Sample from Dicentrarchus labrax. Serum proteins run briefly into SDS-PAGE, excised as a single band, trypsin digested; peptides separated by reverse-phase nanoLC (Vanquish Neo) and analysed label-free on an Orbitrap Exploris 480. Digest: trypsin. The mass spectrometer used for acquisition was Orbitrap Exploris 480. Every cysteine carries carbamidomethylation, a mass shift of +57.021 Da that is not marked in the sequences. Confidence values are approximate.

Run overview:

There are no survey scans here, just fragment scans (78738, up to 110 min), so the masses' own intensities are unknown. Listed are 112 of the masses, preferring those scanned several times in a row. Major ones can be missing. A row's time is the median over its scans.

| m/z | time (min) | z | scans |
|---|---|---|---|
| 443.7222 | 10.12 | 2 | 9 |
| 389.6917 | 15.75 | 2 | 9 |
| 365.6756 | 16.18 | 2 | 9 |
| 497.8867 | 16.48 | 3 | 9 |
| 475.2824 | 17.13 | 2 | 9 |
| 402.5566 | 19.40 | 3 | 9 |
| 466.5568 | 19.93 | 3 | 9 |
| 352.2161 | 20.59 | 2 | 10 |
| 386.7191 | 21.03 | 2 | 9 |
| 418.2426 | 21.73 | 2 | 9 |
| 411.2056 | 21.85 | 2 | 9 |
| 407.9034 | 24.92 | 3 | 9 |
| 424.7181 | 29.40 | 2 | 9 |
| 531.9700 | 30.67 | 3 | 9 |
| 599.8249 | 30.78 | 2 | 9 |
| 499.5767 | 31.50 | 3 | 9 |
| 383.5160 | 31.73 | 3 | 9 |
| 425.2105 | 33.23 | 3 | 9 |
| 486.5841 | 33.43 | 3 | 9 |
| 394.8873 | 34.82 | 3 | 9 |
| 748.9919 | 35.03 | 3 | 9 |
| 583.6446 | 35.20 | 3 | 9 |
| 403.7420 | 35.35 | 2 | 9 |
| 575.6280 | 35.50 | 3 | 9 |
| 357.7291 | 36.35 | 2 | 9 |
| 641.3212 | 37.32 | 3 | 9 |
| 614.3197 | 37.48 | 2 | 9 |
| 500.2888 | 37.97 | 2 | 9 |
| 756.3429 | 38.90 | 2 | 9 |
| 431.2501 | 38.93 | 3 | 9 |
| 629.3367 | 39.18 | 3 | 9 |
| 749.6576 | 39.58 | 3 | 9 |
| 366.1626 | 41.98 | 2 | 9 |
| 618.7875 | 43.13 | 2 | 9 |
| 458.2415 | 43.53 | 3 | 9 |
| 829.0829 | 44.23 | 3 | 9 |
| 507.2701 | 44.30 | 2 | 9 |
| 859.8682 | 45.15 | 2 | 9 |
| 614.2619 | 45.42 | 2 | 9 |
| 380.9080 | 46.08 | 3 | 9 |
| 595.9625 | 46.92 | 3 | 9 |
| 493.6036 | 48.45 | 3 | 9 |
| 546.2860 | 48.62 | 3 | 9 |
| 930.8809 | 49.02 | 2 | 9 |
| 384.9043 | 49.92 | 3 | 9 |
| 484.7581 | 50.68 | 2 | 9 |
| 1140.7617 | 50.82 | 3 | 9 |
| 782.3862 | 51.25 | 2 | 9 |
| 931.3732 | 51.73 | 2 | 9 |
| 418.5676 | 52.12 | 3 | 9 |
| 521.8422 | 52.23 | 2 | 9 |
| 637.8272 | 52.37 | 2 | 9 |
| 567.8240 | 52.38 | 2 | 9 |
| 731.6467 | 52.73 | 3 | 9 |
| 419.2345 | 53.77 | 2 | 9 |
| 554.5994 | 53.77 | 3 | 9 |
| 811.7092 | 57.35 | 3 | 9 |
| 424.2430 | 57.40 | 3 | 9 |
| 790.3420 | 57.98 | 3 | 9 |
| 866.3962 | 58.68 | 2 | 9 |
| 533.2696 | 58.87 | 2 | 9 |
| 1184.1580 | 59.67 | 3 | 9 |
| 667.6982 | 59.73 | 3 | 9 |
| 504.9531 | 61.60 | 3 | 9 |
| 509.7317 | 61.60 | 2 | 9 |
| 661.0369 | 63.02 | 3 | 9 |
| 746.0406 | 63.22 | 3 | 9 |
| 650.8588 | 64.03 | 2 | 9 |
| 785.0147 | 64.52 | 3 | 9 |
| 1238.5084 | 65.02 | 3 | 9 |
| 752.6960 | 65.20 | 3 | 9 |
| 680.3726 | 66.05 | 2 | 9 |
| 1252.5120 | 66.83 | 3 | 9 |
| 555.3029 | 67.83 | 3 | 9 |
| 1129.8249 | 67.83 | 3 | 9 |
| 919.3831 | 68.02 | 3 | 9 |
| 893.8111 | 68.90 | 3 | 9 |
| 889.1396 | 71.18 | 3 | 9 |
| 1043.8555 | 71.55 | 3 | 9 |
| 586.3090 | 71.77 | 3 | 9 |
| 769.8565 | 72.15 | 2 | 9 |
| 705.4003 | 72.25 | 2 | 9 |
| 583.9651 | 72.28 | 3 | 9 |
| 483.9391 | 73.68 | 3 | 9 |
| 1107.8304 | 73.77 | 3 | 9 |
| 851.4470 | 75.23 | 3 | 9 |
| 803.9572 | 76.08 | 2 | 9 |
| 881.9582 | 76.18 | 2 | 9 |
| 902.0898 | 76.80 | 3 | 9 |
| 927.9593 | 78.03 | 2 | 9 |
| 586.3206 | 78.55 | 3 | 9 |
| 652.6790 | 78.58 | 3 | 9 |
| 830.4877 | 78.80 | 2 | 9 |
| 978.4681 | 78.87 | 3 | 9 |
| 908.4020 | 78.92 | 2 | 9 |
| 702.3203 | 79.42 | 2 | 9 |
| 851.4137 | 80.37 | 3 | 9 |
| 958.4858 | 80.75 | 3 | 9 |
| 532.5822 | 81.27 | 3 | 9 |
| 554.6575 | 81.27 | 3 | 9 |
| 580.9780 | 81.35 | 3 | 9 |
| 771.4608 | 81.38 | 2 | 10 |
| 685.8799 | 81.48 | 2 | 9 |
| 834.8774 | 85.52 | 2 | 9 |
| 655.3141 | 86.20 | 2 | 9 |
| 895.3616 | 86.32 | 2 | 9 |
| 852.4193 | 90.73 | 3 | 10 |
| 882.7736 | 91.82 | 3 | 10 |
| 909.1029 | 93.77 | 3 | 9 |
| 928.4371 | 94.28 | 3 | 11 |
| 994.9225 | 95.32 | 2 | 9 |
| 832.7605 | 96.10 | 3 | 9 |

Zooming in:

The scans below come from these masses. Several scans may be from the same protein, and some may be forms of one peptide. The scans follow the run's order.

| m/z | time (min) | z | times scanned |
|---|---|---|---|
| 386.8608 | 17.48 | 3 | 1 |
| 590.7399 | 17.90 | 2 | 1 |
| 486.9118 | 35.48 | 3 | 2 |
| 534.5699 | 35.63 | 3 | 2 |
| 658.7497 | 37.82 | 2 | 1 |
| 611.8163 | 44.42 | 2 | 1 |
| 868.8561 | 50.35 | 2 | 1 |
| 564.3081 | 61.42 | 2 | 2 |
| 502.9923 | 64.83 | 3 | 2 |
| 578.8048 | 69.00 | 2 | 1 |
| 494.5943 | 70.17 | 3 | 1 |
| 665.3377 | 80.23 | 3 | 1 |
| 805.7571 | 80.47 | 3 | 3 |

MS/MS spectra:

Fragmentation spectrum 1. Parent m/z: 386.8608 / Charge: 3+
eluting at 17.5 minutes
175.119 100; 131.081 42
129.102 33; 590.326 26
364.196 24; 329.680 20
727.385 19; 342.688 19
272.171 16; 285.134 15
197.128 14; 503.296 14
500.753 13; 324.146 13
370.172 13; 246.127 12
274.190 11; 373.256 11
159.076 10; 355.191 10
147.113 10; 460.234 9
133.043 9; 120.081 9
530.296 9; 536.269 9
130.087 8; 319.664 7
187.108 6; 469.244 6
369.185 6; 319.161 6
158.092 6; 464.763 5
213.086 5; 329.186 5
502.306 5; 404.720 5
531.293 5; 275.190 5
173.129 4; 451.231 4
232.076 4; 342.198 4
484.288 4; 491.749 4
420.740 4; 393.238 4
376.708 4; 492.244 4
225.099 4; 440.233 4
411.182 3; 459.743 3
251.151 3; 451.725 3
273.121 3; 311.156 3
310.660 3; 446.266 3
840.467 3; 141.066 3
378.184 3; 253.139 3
Candidates, best first:
#1 SACIHSGSALR [99%]
Source protein: SRCR domain-containing protein (A0A8C4DVX8)
Assigned peaks:
175.119 100 y1; 131.081 42 a2
129.102 33 ?; 590.326 26 y6
364.196 24 y7 2+; 329.680 20 ?
727.385 19 y7; 342.688 19 ?
272.171 16 ?; 285.134 15 ?
197.128 14 ?; 503.296 14 y5
500.753 13 y9 2+; 324.146 13 ?
370.172 13 ?; 246.127 12 ?
274.190 11 ?; 373.256 11 ?
159.076 10 b2; 355.191 10 y7-H2O 2+
147.113 10 ?; 460.234 9 ?
133.043 9 Imm-C(cam); 120.081 9 ?
530.296 9 ?; 536.269 9 y10 2+
130.087 8 ?; 319.664 7 ?
187.108 6 ?; 469.244 6 ?
369.185 6 ?; 319.161 6 ?
158.092 6 y1-NH3; 464.763 5 ?
213.086 5 ?; 329.186 5 ?
502.306 5 ?; 404.720 5 ?
531.293 5 ?; 275.190 5 ?
173.129 4 ?; 451.231 4 ?
232.076 4 int(AC); 342.198 4 ?
484.288 4 ?; 491.749 4 y9-H2O 2+
420.740 4 y8 2+; 393.238 4 ?
376.708 4 ?; 492.244 4 y9-NH3 2+
225.099 4 int(HS); 440.233 4 ?
411.182 3 int(CIH); 459.743 3 ?
251.151 3 int(IH); 451.725 3 ?
273.121 3 ?; 311.156 3 ?
310.660 3 ?; 446.266 3 ?
840.467 3 y8; 141.066 3 b2-H2O
378.184 3 ?; 253.139 3 ?

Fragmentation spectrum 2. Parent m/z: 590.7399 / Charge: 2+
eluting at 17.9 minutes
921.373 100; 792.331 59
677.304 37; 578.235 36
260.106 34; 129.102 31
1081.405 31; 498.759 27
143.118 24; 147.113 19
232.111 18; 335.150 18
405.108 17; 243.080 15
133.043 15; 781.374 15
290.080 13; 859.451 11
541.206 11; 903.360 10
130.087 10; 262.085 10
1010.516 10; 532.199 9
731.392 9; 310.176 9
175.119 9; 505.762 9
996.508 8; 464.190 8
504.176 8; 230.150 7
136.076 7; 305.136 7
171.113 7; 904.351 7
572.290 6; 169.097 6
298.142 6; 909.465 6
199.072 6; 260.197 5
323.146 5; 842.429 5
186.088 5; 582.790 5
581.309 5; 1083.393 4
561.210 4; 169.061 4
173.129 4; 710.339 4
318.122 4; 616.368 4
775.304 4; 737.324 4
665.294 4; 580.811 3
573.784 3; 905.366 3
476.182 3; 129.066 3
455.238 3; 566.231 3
Candidates, best first:
#1 VCEDVNECR [99%]
Source protein: Fibulin-1 (fbln1, A0A8C4I756)
Assigned peaks:
921.373 100 y7; 792.331 59 y6
677.304 37 y5; 578.235 36 y4
260.106 34 b2; 129.102 31 ?
1081.405 31 y8; 498.759 27 ?
143.118 24 ?; 147.113 19 ?
232.111 18 a2; 335.150 18 y2
405.108 17 int(CED); 243.080 15 ?
133.043 15 Imm-C(cam); 781.374 15 ?
290.080 13 int(CE); 859.451 11 ?
541.206 11 y8 2+; 903.360 10 y7-H2O
130.087 10 ?; 262.085 10 int(CE-CO)
1010.516 10 ?; 532.199 9 y8-H2O 2+
731.392 9 ?; 310.176 9 ?
175.119 9 y1; 505.762 9 ?
996.508 8 ?; 464.190 8 y3
504.176 8 b4; 230.150 7 ?
136.076 7 ?; 305.136 7 ?
171.113 7 ?; 904.351 7 y7-NH3
572.290 6 ?; 169.097 6 ?
298.142 6 ?; 909.465 6 ?
199.072 6 ?; 260.197 5 ?
323.146 5 ?; 842.429 5 ?
186.088 5 ?; 582.790 5 ?
581.309 5 ?; 1083.393 4 ?
561.210 4 y4-NH3; 169.061 4 ?
173.129 4 ?; 710.339 4 ?
318.122 4 y2-NH3; 616.368 4 ?
775.304 4 y6-NH3; 737.324 4 ?
665.294 4 ?; 580.811 3 ?
573.784 3 ?; 905.366 3 ?
476.182 3 a4; 129.066 3 ?
455.238 3 ?; 566.231 3 ?
Further peaks fit a co-eluting peptide: AVTKADEGVYK, charge 2, m/z 590.81; its peaks: 147.113: y1, 171.113: b2, 310.176: y2, 710.339: y6, 781.374: y7, 909.465: y8, 1010.516: y9

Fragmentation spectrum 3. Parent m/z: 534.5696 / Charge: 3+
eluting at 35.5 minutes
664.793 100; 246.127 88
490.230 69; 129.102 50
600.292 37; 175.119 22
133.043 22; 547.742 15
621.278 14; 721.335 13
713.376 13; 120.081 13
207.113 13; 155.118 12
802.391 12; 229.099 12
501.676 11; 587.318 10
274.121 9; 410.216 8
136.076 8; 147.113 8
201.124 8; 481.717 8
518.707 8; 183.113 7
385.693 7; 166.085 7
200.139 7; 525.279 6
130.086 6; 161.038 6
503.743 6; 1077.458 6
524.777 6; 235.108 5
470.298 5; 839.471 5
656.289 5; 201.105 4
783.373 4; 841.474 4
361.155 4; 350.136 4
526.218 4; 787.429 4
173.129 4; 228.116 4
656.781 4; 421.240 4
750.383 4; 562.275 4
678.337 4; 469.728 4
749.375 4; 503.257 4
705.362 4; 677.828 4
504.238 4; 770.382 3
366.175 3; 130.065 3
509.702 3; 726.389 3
Candidates, best first:
#1 CLSFDCPNNYRR [99%]
Source protein: Fibulin-1 (fbln1, A0A8C4I756)
Assigned peaks:
664.793 100 y10 2+; 246.127 88 a2
490.230 69 y7 2+; 129.102 50 ?
600.292 37 ?; 175.119 22 y1
133.043 22 a1; 547.742 15 y8 2+
621.278 14 y9 2+; 721.335 13 y11 2+
713.376 13 ?; 120.081 13 Imm-F
207.113 13 int(SF-CO); 155.118 12 ?
802.391 12 y6-NH3; 229.099 12 ?
501.676 11 ?; 587.318 10 ?
274.121 9 b2; 410.216 8 y6 2+
136.076 8 Imm-Y; 147.113 8 ?
201.124 8 int(LS); 481.717 8 y7-NH3 2+
518.707 8 ?; 183.113 7 int(LS-H2O)
385.693 7 ?; 166.085 7 ?
200.139 7 ?; 525.279 6 ?
130.086 6 ?; 161.038 6 ?
503.743 6 ?; 1077.458 6 y8-NH3
524.777 6 ?; 235.108 5 int(SF)
470.298 5 ?; 839.471 5 ?
656.289 5 ?; 201.105 4 ?
783.373 4 ?; 841.474 4 ?
361.155 4 b3; 350.136 4 int(SFD)
526.218 4 ?; 787.429 4 ?
173.129 4 int(LS-CO); 228.116 4 ?
656.781 4 ?; 421.240 4 ?
750.383 4 ?; 562.275 4 ?
678.337 4 ?; 469.728 4 ?
749.375 4 ?; 503.257 4 ?
705.362 4 ?; 677.828 4 ?
504.238 4 ?; 770.382 3 ?
366.175 3 ?; 130.065 3 ?
509.702 3 ?; 726.389 3 ?

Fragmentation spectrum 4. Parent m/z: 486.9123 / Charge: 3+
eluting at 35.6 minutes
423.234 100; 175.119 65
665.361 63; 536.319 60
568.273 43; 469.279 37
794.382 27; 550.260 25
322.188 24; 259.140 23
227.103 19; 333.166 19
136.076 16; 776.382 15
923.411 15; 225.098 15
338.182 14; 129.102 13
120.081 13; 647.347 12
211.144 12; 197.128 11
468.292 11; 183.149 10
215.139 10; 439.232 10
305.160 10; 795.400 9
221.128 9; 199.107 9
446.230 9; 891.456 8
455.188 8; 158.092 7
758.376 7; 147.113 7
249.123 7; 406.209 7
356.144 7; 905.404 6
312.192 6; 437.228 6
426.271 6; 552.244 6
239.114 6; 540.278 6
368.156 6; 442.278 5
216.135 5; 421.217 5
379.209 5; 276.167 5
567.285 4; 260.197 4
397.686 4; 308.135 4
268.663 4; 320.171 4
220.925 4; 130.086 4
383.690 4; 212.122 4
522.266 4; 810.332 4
Candidates, best first: not identified
A peptide near this m/z would explain some peaks: ISHTQPEEITFR, charge 3, m/z 486.58; its peaks: 175.119: y1, 322.188: y2, 338.182: b3, 423.234: y3, 439.232: b4, 536.319: y4, 567.285: b5, 665.361: y5, 891.456: y7

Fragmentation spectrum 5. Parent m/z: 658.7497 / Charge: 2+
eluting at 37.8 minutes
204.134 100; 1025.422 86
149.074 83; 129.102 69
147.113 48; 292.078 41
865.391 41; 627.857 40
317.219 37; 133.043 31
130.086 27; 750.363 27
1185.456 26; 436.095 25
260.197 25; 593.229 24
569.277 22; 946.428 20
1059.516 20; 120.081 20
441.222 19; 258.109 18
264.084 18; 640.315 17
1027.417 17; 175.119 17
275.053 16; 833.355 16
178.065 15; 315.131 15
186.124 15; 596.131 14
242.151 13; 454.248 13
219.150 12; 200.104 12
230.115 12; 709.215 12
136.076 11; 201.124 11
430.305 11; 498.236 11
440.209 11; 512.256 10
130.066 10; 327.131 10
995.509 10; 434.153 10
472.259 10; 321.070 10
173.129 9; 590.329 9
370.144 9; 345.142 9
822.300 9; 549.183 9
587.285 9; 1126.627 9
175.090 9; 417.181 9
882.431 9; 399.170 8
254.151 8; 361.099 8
Candidates, best first:
#1 MCCDCCLLGK [99%]
Source protein: Fibulin-1 (fbln1, A0A8C4I756)
Assigned peaks:
204.134 100 y2; 1025.422 86 y8
149.074 83 ?; 129.102 69 y1-H2O
147.113 48 y1; 292.078 41 b2
865.391 41 y7; 627.857 40 ?
317.219 37 y3; 133.043 31 Imm-C(cam)
130.086 27 y1-NH3; 750.363 27 y6
1185.456 26 y9; 436.095 25 int(CCD)
260.197 25 ?; 593.229 24 y9 2+
569.277 22 ?; 946.428 20 ?
1059.516 20 ?; 120.081 20 ?
441.222 19 ?; 258.109 18 ?
264.084 18 a2; 640.315 17 ?
1027.417 17 ?; 175.119 17 ?
275.053 16 ?; 833.355 16 ?
178.065 15 ?; 315.131 15 ?
186.124 15 y2-H2O; 596.131 14 int(CCDC)
242.151 13 ?; 454.248 13 ?
219.150 12 ?; 200.104 12 ?
230.115 12 ?; 709.215 12 ?
136.076 11 ?; 201.124 11 ?
430.305 11 y4; 498.236 11 ?
440.209 11 ?; 512.256 10 ?
130.066 10 ?; 327.131 10 ?
995.509 10 ?; 434.153 10 int(CCL)
472.259 10 ?; 321.070 10 ?
173.129 9 ?; 590.329 9 y5
370.144 9 ?; 345.142 9 ?
822.300 9 ?; 549.183 9 int(DCCL)
587.285 9 ?; 1126.627 9 ?
175.090 9 ?; 417.181 9 ?
882.431 9 ?; 399.170 8 ?
254.151 8 ?; 361.099 8 ?

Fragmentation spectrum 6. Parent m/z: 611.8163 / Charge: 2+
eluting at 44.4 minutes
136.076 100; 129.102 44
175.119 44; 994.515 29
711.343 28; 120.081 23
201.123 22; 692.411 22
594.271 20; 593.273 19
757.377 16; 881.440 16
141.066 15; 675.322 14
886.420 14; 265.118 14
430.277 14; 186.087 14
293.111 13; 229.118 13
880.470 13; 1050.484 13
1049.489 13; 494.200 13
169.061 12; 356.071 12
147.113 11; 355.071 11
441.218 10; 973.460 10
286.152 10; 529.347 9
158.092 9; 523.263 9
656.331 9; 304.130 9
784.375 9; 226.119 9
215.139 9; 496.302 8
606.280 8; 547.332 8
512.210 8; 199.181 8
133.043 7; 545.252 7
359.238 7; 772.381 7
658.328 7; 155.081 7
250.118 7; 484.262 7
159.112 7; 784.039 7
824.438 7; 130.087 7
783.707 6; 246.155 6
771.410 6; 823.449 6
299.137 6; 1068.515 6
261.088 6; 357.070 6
Candidates, best first:
#1 VENGMYVGVVR [99%]
Source protein: Fibulin-1 (fbln1, A0A8C4I756)
Assigned peaks:
136.076 100 Imm-Y; 129.102 44 ?
175.119 44 y1; 994.515 29 y9
711.343 28 ?; 120.081 23 ?
201.123 22 a2; 692.411 22 y6
594.271 20 ?; 593.273 19 ?
757.377 16 ?; 881.440 16 ?
141.066 15 ?; 675.322 14 ?
886.420 14 ?; 265.118 14 ?
430.277 14 y4; 186.087 14 ?
293.111 13 ?; 229.118 13 b2
880.470 13 y8; 1050.484 13 ?
1049.489 13 ?; 494.200 13 ?
169.061 12 ?; 356.071 12 ?
147.113 11 ?; 355.071 11 ?
441.218 10 ?; 973.460 10 ?
286.152 10 ?; 529.347 9 y5
158.092 9 y1-NH3; 523.263 9 ?
656.331 9 ?; 304.130 9 ?
784.375 9 ?; 226.119 9 ?
215.139 9 ?; 496.302 8 ?
606.280 8 ?; 547.332 8 ?
512.210 8 ?; 199.181 8 ?
133.043 7 ?; 545.252 7 ?
359.238 7 ?; 772.381 7 ?
658.328 7 ?; 155.081 7 ?
250.118 7 ?; 484.262 7 ?
159.112 7 ?; 784.039 7 ?
824.438 7 ?; 130.087 7 ?
783.707 6 ?; 246.155 6 ?
771.410 6 ?; 823.449 6 y7
299.137 6 ?; 1068.515 6 ?
261.088 6 ?; 357.070 6 ?

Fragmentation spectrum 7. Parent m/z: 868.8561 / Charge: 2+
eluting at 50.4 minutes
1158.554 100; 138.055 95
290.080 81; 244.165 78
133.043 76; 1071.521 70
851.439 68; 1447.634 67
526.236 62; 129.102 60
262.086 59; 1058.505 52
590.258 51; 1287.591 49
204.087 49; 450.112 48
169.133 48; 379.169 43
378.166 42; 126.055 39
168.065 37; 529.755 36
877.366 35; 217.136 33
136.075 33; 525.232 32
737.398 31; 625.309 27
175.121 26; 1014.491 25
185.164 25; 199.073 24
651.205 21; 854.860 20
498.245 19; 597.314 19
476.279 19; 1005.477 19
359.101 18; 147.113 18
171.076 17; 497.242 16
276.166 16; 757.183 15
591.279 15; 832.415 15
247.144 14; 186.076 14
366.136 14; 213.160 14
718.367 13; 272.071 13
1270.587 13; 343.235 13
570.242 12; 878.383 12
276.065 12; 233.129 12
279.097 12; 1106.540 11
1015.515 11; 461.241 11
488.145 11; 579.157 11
Candidates, best first:
#1 CECESGYNFNSLTR [99%]
Source protein: Fibulin-1 (fbln1, A0A8C4I756)
Assigned peaks:
1158.554 100 y10; 138.055 95 ?
290.080 81 b2; 244.165 78 ?
133.043 76 a1; 1071.521 70 y9
851.439 68 y7; 1447.634 67 y12
526.236 62 ?; 129.102 60 ?
262.086 59 a2; 1058.505 52 ?
590.258 51 ?; 1287.591 49 y11
204.087 49 ?; 450.112 48 b3
169.133 48 ?; 379.169 43 ?
378.166 42 ?; 126.055 39 ?
168.065 37 ?; 529.755 36 ?
877.366 35 ?; 217.136 33 ?
136.075 33 Imm-Y; 525.232 32 ?
737.398 31 y6; 625.309 27 ?
175.121 26 y1; 1014.491 25 y8
185.164 25 ?; 199.073 24 ?
651.205 21 ?; 854.860 20 ?
498.245 19 ?; 597.314 19 ?
476.279 19 y4; 1005.477 19 ?
359.101 18 ?; 147.113 18 ?
171.076 17 ?; 497.242 16 ?
276.166 16 y2; 757.183 15 ?
591.279 15 ?; 832.415 15 ?
247.144 14 ?; 186.076 14 ?
366.136 14 ?; 213.160 14 ?
718.367 13 ?; 272.071 13 b2-H2O
1270.587 13 y11-NH3; 343.235 13 ?
570.242 12 ?; 878.383 12 ?
276.065 12 ?; 233.129 12 ?
279.097 12 ?; 1106.540 11 ?
1015.515 11 ?; 461.241 11 ?
488.145 11 ?; 579.157 11 b4

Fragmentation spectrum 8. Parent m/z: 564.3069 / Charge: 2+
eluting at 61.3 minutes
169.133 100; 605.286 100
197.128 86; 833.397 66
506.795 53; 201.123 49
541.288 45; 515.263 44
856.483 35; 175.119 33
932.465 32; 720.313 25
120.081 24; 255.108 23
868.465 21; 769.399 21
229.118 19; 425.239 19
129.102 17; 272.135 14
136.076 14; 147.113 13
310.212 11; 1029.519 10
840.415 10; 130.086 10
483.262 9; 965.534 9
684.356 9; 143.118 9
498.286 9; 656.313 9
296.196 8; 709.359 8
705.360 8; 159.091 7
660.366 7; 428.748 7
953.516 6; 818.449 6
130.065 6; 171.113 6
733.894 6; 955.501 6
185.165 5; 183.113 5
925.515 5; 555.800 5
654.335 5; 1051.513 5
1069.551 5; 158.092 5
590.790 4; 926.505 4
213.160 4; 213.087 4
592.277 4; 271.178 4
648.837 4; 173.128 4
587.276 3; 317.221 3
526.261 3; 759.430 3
Candidates, best first:
#1 DRPVWWIR [99%]
Source protein: SRCR domain-containing protein (A0A8C4DVX8)
Assigned peaks:
169.133 100 ?; 605.286 100 ?
197.128 86 ?; 833.397 66 ?
506.795 53 y7 2+; 201.123 49 ?
541.288 45 ?; 515.263 44 ?
856.483 35 y6; 175.119 33 y1
932.465 32 ?; 720.313 25 ?
120.081 24 ?; 255.108 23 b2-NH3
868.465 21 ?; 769.399 21 ?
229.118 19 ?; 425.239 19 ?
129.102 17 ?; 272.135 14 b2
136.076 14 ?; 147.113 13 ?
310.212 11 ?; 1029.519 10 ?
840.415 10 b6; 130.086 10 ?
483.262 9 ?; 965.534 9 ?
684.356 9 ?; 143.118 9 ?
498.286 9 y7-NH3 2+; 656.313 9 ?
296.196 8 ?; 709.359 8 ?
705.360 8 ?; 159.091 7 Imm-W
660.366 7 y4; 428.748 7 y6 2+
953.516 6 ?; 818.449 6 ?
130.065 6 ?; 171.113 6 ?
733.894 6 ?; 955.501 6 ?
185.165 5 ?; 183.113 5 ?
925.515 5 ?; 555.800 5 p-NH3 2+
654.335 5 b5; 1051.513 5 ?
1069.551 5 ?; 158.092 5 y1-NH3
590.790 4 ?; 926.505 4 ?
213.160 4 ?; 213.087 4 ?
592.277 4 ?; 271.178 4 y2-NH3
648.837 4 ?; 173.128 4 ?
587.276 3 ?; 317.221 3 ?
526.261 3 ?; 759.430 3 y5
Further peaks fit a co-eluting peptide: VPVLDPM(+15.99)WR, charge 2, m/z 564.80; its peaks: 197.128: b2, 296.196: b3, 605.286: y4, 720.313: y5, 833.397: y6, 932.465: y7, 1029.519: y8

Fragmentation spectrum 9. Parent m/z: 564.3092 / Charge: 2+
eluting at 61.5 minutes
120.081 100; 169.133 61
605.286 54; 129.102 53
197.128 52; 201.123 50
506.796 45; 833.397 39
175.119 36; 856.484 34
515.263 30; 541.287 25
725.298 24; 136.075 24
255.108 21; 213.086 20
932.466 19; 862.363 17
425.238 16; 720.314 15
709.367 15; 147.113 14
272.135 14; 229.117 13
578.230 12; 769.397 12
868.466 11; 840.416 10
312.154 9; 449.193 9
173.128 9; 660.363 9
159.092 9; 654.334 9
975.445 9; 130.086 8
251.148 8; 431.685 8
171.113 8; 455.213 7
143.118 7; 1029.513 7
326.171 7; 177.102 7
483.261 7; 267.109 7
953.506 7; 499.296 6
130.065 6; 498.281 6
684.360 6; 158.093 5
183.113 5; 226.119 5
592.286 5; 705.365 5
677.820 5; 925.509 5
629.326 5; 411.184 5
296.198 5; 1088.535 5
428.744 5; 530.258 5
Same precursor as scan 8 and at about the same time. Shared peaks include scan 8's b2, b5, b6, y1, y4, y6, y6 2+ and y7 2+.
Candidates, best first:
#1 DRPVWWIR [99%]
Source protein: SRCR domain-containing protein (A0A8C4DVX8)
Assigned peaks:
120.081 100 ?; 169.133 61 ?
605.286 54 ?; 129.102 53 ?
197.128 52 ?; 201.123 50 ?
506.796 45 y7 2+; 833.397 39 ?
175.119 36 y1; 856.484 34 y6
515.263 30 ?; 541.287 25 ?
725.298 24 ?; 136.075 24 ?
255.108 21 b2-NH3; 213.086 20 ?
932.466 19 ?; 862.363 17 ?
425.238 16 ?; 720.314 15 ?
709.367 15 ?; 147.113 14 ?
272.135 14 b2; 229.117 13 ?
578.230 12 ?; 769.397 12 ?
868.466 11 ?; 840.416 10 b6
312.154 9 ?; 449.193 9 ?
173.128 9 ?; 660.363 9 y4
159.092 9 Imm-W; 654.334 9 b5
975.445 9 ?; 130.086 8 ?
251.148 8 ?; 431.685 8 ?
171.113 8 ?; 455.213 7 ?
143.118 7 ?; 1029.513 7 ?
326.171 7 ?; 177.102 7 ?
483.261 7 ?; 267.109 7 ?
953.506 7 b7; 499.296 6 ?
130.065 6 ?; 498.281 6 y7-NH3 2+
684.360 6 ?; 158.093 5 y1-NH3
183.113 5 ?; 226.119 5 b4-NH3 2+
592.286 5 ?; 705.365 5 ?
677.820 5 ?; 925.509 5 a7
629.326 5 ?; 411.184 5 ?
296.198 5 ?; 1088.535 5 ?
428.744 5 y6 2+; 530.258 5 ?
Further peaks fit a co-eluting peptide: VPVLDPM(+15.99)WR, charge 2, m/z 564.80; its peaks: 197.128: b2, 296.198: b3, 605.286: y4, 720.314: y5, 833.397: y6, 932.466: y7, 1029.513: y8

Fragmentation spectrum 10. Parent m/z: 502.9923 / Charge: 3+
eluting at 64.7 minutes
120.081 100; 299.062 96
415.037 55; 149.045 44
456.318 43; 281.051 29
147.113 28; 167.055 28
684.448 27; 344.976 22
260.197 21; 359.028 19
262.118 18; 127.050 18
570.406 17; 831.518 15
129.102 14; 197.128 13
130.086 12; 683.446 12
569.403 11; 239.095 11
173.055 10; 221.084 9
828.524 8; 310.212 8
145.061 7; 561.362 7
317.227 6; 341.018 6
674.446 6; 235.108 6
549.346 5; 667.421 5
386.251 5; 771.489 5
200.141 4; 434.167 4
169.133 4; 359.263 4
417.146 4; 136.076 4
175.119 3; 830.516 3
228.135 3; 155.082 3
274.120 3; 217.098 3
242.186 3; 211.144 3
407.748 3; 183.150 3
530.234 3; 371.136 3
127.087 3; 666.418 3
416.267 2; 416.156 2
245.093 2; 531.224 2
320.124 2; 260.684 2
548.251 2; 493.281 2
Candidates, best first:
#1 QVKPLIGPLTTVLK [90%]
Source protein: Fibulin-1 (fbln1, A0A8C4I756)
Assigned peaks:
120.081 100 ?; 299.062 96 ?
415.037 55 ?; 149.045 44 ?
456.318 43 ?; 281.051 29 ?
147.113 28 y1; 167.055 28 ?
684.448 27 ?; 344.976 22 ?
260.197 21 y2; 359.028 19 ?
262.118 18 ?; 127.050 18 ?
570.406 17 ?; 831.518 15 ?
129.102 14 y1-H2O; 197.128 13 ?
130.086 12 y1-NH3; 683.446 12 ?
569.403 11 ?; 239.095 11 ?
173.055 10 ?; 221.084 9 ?
828.524 8 y8; 310.212 8 ?
145.061 7 ?; 561.362 7 y5
317.227 6 ?; 341.018 6 ?
674.446 6 y6; 235.108 6 ?
549.346 5 b5-NH3; 667.421 5 ?
386.251 5 y7 2+; 771.489 5 y7
200.141 4 a2; 434.167 4 ?
169.133 4 ?; 359.263 4 y3
417.146 4 ?; 136.076 4 ?
175.119 3 ?; 830.516 3 ?
228.135 3 b2; 155.082 3 ?
274.120 3 ?; 217.098 3 ?
242.186 3 y2-H2O; 211.144 3 ?
407.748 3 ?; 183.150 3 ?
530.234 3 ?; 371.136 3 ?
127.087 3 ?; 666.418 3 ?
416.267 2 ?; 416.156 2 ?
245.093 2 ?; 531.224 2 ?
320.124 2 ?; 260.684 2 ?
548.251 2 ?; 493.281 2 ?
Further peaks fit a co-eluting peptide: GDFNIPVIK, charge 2, m/z 501.78; its peaks: 173.055: b2, 320.124: b3, 434.167: b4, 456.318: y4, 569.403: y5, 683.446: y6, 830.516: y7

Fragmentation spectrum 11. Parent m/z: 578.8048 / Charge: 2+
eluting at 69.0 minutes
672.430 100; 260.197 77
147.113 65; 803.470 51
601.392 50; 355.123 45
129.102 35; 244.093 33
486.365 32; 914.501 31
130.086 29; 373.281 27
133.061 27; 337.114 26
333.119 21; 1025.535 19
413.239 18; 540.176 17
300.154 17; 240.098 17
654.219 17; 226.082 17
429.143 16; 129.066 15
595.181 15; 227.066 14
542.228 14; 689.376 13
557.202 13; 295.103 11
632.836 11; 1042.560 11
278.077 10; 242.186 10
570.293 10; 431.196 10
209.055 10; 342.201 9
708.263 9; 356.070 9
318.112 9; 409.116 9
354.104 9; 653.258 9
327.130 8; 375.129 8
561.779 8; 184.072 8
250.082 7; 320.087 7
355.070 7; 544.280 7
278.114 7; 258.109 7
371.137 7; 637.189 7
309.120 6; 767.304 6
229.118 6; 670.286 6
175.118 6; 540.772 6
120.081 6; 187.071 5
Candidates, best first: unassigned

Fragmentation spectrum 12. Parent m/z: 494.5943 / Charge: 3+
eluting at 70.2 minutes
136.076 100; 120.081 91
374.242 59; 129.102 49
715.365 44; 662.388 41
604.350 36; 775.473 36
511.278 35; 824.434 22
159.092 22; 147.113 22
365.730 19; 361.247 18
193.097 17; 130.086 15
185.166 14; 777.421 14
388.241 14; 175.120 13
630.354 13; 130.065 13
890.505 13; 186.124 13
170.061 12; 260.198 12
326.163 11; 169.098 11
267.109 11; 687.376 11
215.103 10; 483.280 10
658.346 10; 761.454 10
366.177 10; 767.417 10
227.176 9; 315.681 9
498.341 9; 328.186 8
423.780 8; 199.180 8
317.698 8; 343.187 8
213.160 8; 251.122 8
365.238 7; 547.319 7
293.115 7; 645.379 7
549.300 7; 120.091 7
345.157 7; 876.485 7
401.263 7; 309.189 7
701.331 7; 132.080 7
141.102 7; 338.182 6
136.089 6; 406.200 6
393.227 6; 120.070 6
Candidates, best first:
#1 WRPAFGYGWTLK [99%]
Source protein: SRCR domain-containing protein (A0A8C4DVX8)
Assigned peaks:
136.076 100 Imm-Y; 120.081 91 Imm-F
374.242 59 ?; 129.102 49 y1-H2O
715.365 44 b6; 662.388 41 ?
604.350 36 y5; 775.473 36 ?
511.278 35 b4; 824.434 22 y7
159.092 22 Imm-W; 147.113 22 y1
365.730 19 ?; 361.247 18 y3
193.097 17 ?; 130.086 15 y1-NH3
185.166 14 ?; 777.421 14 ?
388.241 14 ?; 175.120 13 ?
630.354 13 a5; 130.065 13 ?
890.505 13 ?; 186.124 13 ?
170.061 12 ?; 260.198 12 y2
326.163 11 b2-NH3; 169.098 11 int(PA)
267.109 11 ?; 687.376 11 a6
215.103 10 ?; 483.280 10 a4
658.346 10 b5; 761.454 10 ?
366.177 10 ?; 767.417 10 y6
227.176 9 ?; 315.681 9 ?
498.341 9 ?; 328.186 8 ?
423.780 8 ?; 199.180 8 ?
317.698 8 ?; 343.187 8 b2
213.160 8 ?; 251.122 8 ?
365.238 7 ?; 547.319 7 y4
293.115 7 ?; 645.379 7 ?
549.300 7 ?; 120.091 7 ?
345.157 7 int(GWT); 876.485 7 ?
401.263 7 ?; 309.189 7 ?
701.331 7 ?; 132.080 7 ?
141.102 7 int(PA-CO); 338.182 6 ?
136.089 6 ?; 406.200 6 ?
393.227 6 ?; 120.070 6 ?

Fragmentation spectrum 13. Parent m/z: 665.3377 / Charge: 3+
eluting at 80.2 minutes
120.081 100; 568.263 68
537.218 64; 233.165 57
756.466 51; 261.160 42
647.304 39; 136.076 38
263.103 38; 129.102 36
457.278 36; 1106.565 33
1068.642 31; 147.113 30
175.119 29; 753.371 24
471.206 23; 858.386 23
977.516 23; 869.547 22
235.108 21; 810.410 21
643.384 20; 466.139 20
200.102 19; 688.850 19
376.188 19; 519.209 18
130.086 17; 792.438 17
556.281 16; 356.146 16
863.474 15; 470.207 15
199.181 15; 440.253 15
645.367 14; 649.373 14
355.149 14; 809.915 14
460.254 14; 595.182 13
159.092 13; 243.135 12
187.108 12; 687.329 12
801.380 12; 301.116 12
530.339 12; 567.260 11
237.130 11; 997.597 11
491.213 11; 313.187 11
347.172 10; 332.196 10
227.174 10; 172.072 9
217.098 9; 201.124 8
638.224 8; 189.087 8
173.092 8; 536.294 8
Candidates, best first:
#1 FDILEGNVENAFDINKR [99%]
Source protein: Fibulin-1 (fbln1, A0A8C4I756)
Assigned peaks:
120.081 100 Imm-F; 568.263 68 ?
537.218 64 ?; 233.165 57 ?
756.466 51 ?; 261.160 42 ?
647.304 39 ?; 136.076 38 ?
263.103 38 b2; 129.102 36 ?
457.278 36 ?; 1106.565 33 y9
1068.642 31 ?; 147.113 30 ?
175.119 29 y1; 753.371 24 y13 2+
471.206 23 ?; 858.386 23 ?
977.516 23 y8; 869.547 22 ?
235.108 21 a2; 810.410 21 y14 2+ isotope
643.384 20 ?; 466.139 20 ?
200.102 19 ?; 688.850 19 y12 2+
376.188 19 b3; 519.209 18 ?
130.086 17 ?; 792.438 17 y6
556.281 16 ?; 356.146 16 ?
863.474 15 y7; 470.207 15 ?
199.181 15 ?; 440.253 15 ?
645.367 14 y5; 649.373 14 ?
355.149 14 ?; 809.915 14 y14 2+
460.254 14 ?; 595.182 13 ?
159.092 13 ?; 243.135 12 ?
187.108 12 ?; 687.329 12 ?
801.380 12 ?; 301.116 12 int(EGN)
530.339 12 y4; 567.260 11 ?
237.130 11 ?; 997.597 11 ?
491.213 11 ?; 313.187 11 ?
347.172 10 ?; 332.196 10 ?
227.174 10 ?; 172.072 9 ?
217.098 9 ?; 201.124 8 ?
638.224 8 ?; 189.087 8 ?
173.092 8 ?; 536.294 8 ?

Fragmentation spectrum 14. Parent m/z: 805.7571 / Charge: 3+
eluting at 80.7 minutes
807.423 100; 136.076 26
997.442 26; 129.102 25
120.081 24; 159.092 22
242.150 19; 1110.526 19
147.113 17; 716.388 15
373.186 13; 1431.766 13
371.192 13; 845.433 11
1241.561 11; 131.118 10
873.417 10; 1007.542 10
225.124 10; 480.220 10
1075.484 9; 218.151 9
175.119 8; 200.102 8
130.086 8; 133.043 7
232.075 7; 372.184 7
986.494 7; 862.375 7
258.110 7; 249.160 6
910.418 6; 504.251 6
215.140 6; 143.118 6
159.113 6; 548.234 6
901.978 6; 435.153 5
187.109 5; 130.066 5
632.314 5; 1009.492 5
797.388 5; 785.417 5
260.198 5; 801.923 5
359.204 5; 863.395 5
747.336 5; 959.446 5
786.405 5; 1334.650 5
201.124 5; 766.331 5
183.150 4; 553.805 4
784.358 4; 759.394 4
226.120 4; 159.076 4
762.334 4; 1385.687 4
Candidates, best first:
#1 LQELEISGNPGLEHLYVGTFAK [40%]
Assigned peaks:
807.423 100 b15-NH3 2+; 136.076 26 Imm-Y
997.442 26 ?; 129.102 25 y1-H2O
120.081 24 Imm-F; 159.092 22 ?
242.150 19 b2; 1110.526 19 ?
147.113 17 y1; 716.388 15 y13 2+
373.186 13 ?; 1431.766 13 y13
371.192 13 b3; 845.433 11 y16 2+
1241.561 11 ?; 131.118 10 ?
873.417 10 ?; 1007.542 10 ?
225.124 10 b2-NH3; 480.220 10 ?
1075.484 9 ?; 218.151 9 y2
175.119 8 ?; 200.102 8 ?
130.086 8 y1-NH3; 133.043 7 ?
232.075 7 ?; 372.184 7 ?
986.494 7 ?; 862.375 7 ?
258.110 7 int(QE); 249.160 6 ?
910.418 6 ?; 504.251 6 ?
215.140 6 ?; 143.118 6 ?
159.113 6 ?; 548.234 6 ?
901.978 6 y17 2+; 435.153 5 ?
187.109 5 ?; 130.066 5 ?
632.314 5 ?; 1009.492 5 ?
797.388 5 ?; 785.417 5 y7
260.198 5 ?; 801.923 5 y15 2+
359.204 5 ?; 863.395 5 ?
747.336 5 ?; 959.446 5 ?
786.405 5 ?; 1334.650 5 ?
201.124 5 y2-NH3; 766.331 5 ?
183.150 4 ?; 553.805 4 ?
784.358 4 ?; 759.394 4 b14 2+
226.120 4 ?; 159.076 4 int(GT)
762.334 4 ?; 1385.687 4 ?

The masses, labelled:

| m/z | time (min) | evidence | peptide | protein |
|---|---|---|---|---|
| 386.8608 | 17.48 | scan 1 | SACIHSGSALR | SRCR domain-containing protein (A0A8C4DVX8) |
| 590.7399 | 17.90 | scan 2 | VCEDVNECR | fbln1 |
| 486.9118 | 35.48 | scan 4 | not assigned | - |
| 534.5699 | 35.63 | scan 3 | CLSFDCPNNYRR | fbln1 |
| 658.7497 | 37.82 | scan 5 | MCCDCCLLGK | fbln1 |
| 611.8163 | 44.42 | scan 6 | VENGMYVGVVR | fbln1 |
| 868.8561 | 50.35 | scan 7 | CECESGYNFNSLTR | fbln1 |
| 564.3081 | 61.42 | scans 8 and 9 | DRPVWWIR | SRCR domain-containing protein (A0A8C4DVX8) |
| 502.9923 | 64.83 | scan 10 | QVKPLIGPLTTVLK | fbln1 |
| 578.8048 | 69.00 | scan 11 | not assigned | - |
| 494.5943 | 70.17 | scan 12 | WRPAFGYGWTLK | SRCR domain-containing protein (A0A8C4DVX8) |
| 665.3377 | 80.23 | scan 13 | FDILEGNVENAFDINKR | fbln1 |
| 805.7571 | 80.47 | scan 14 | LQELEISGNPGLEHLYVGTFAK (only a guess) | - |

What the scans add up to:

- Scans 1, 8, 9 and 12: 3 peptides of SRCR domain-containing protein (A0A8C4DVX8). These scans cover residues 386-397 and 422-440 of its 505 residues.
- Scans 2, 3, 5, 6, 7, 10 and 13: 7 peptides of Fibulin-1 (fbln1, A0A8C4I756). These scans cover residues 98-107, 366-388, 535-546 and 622-663 of its 691 residues.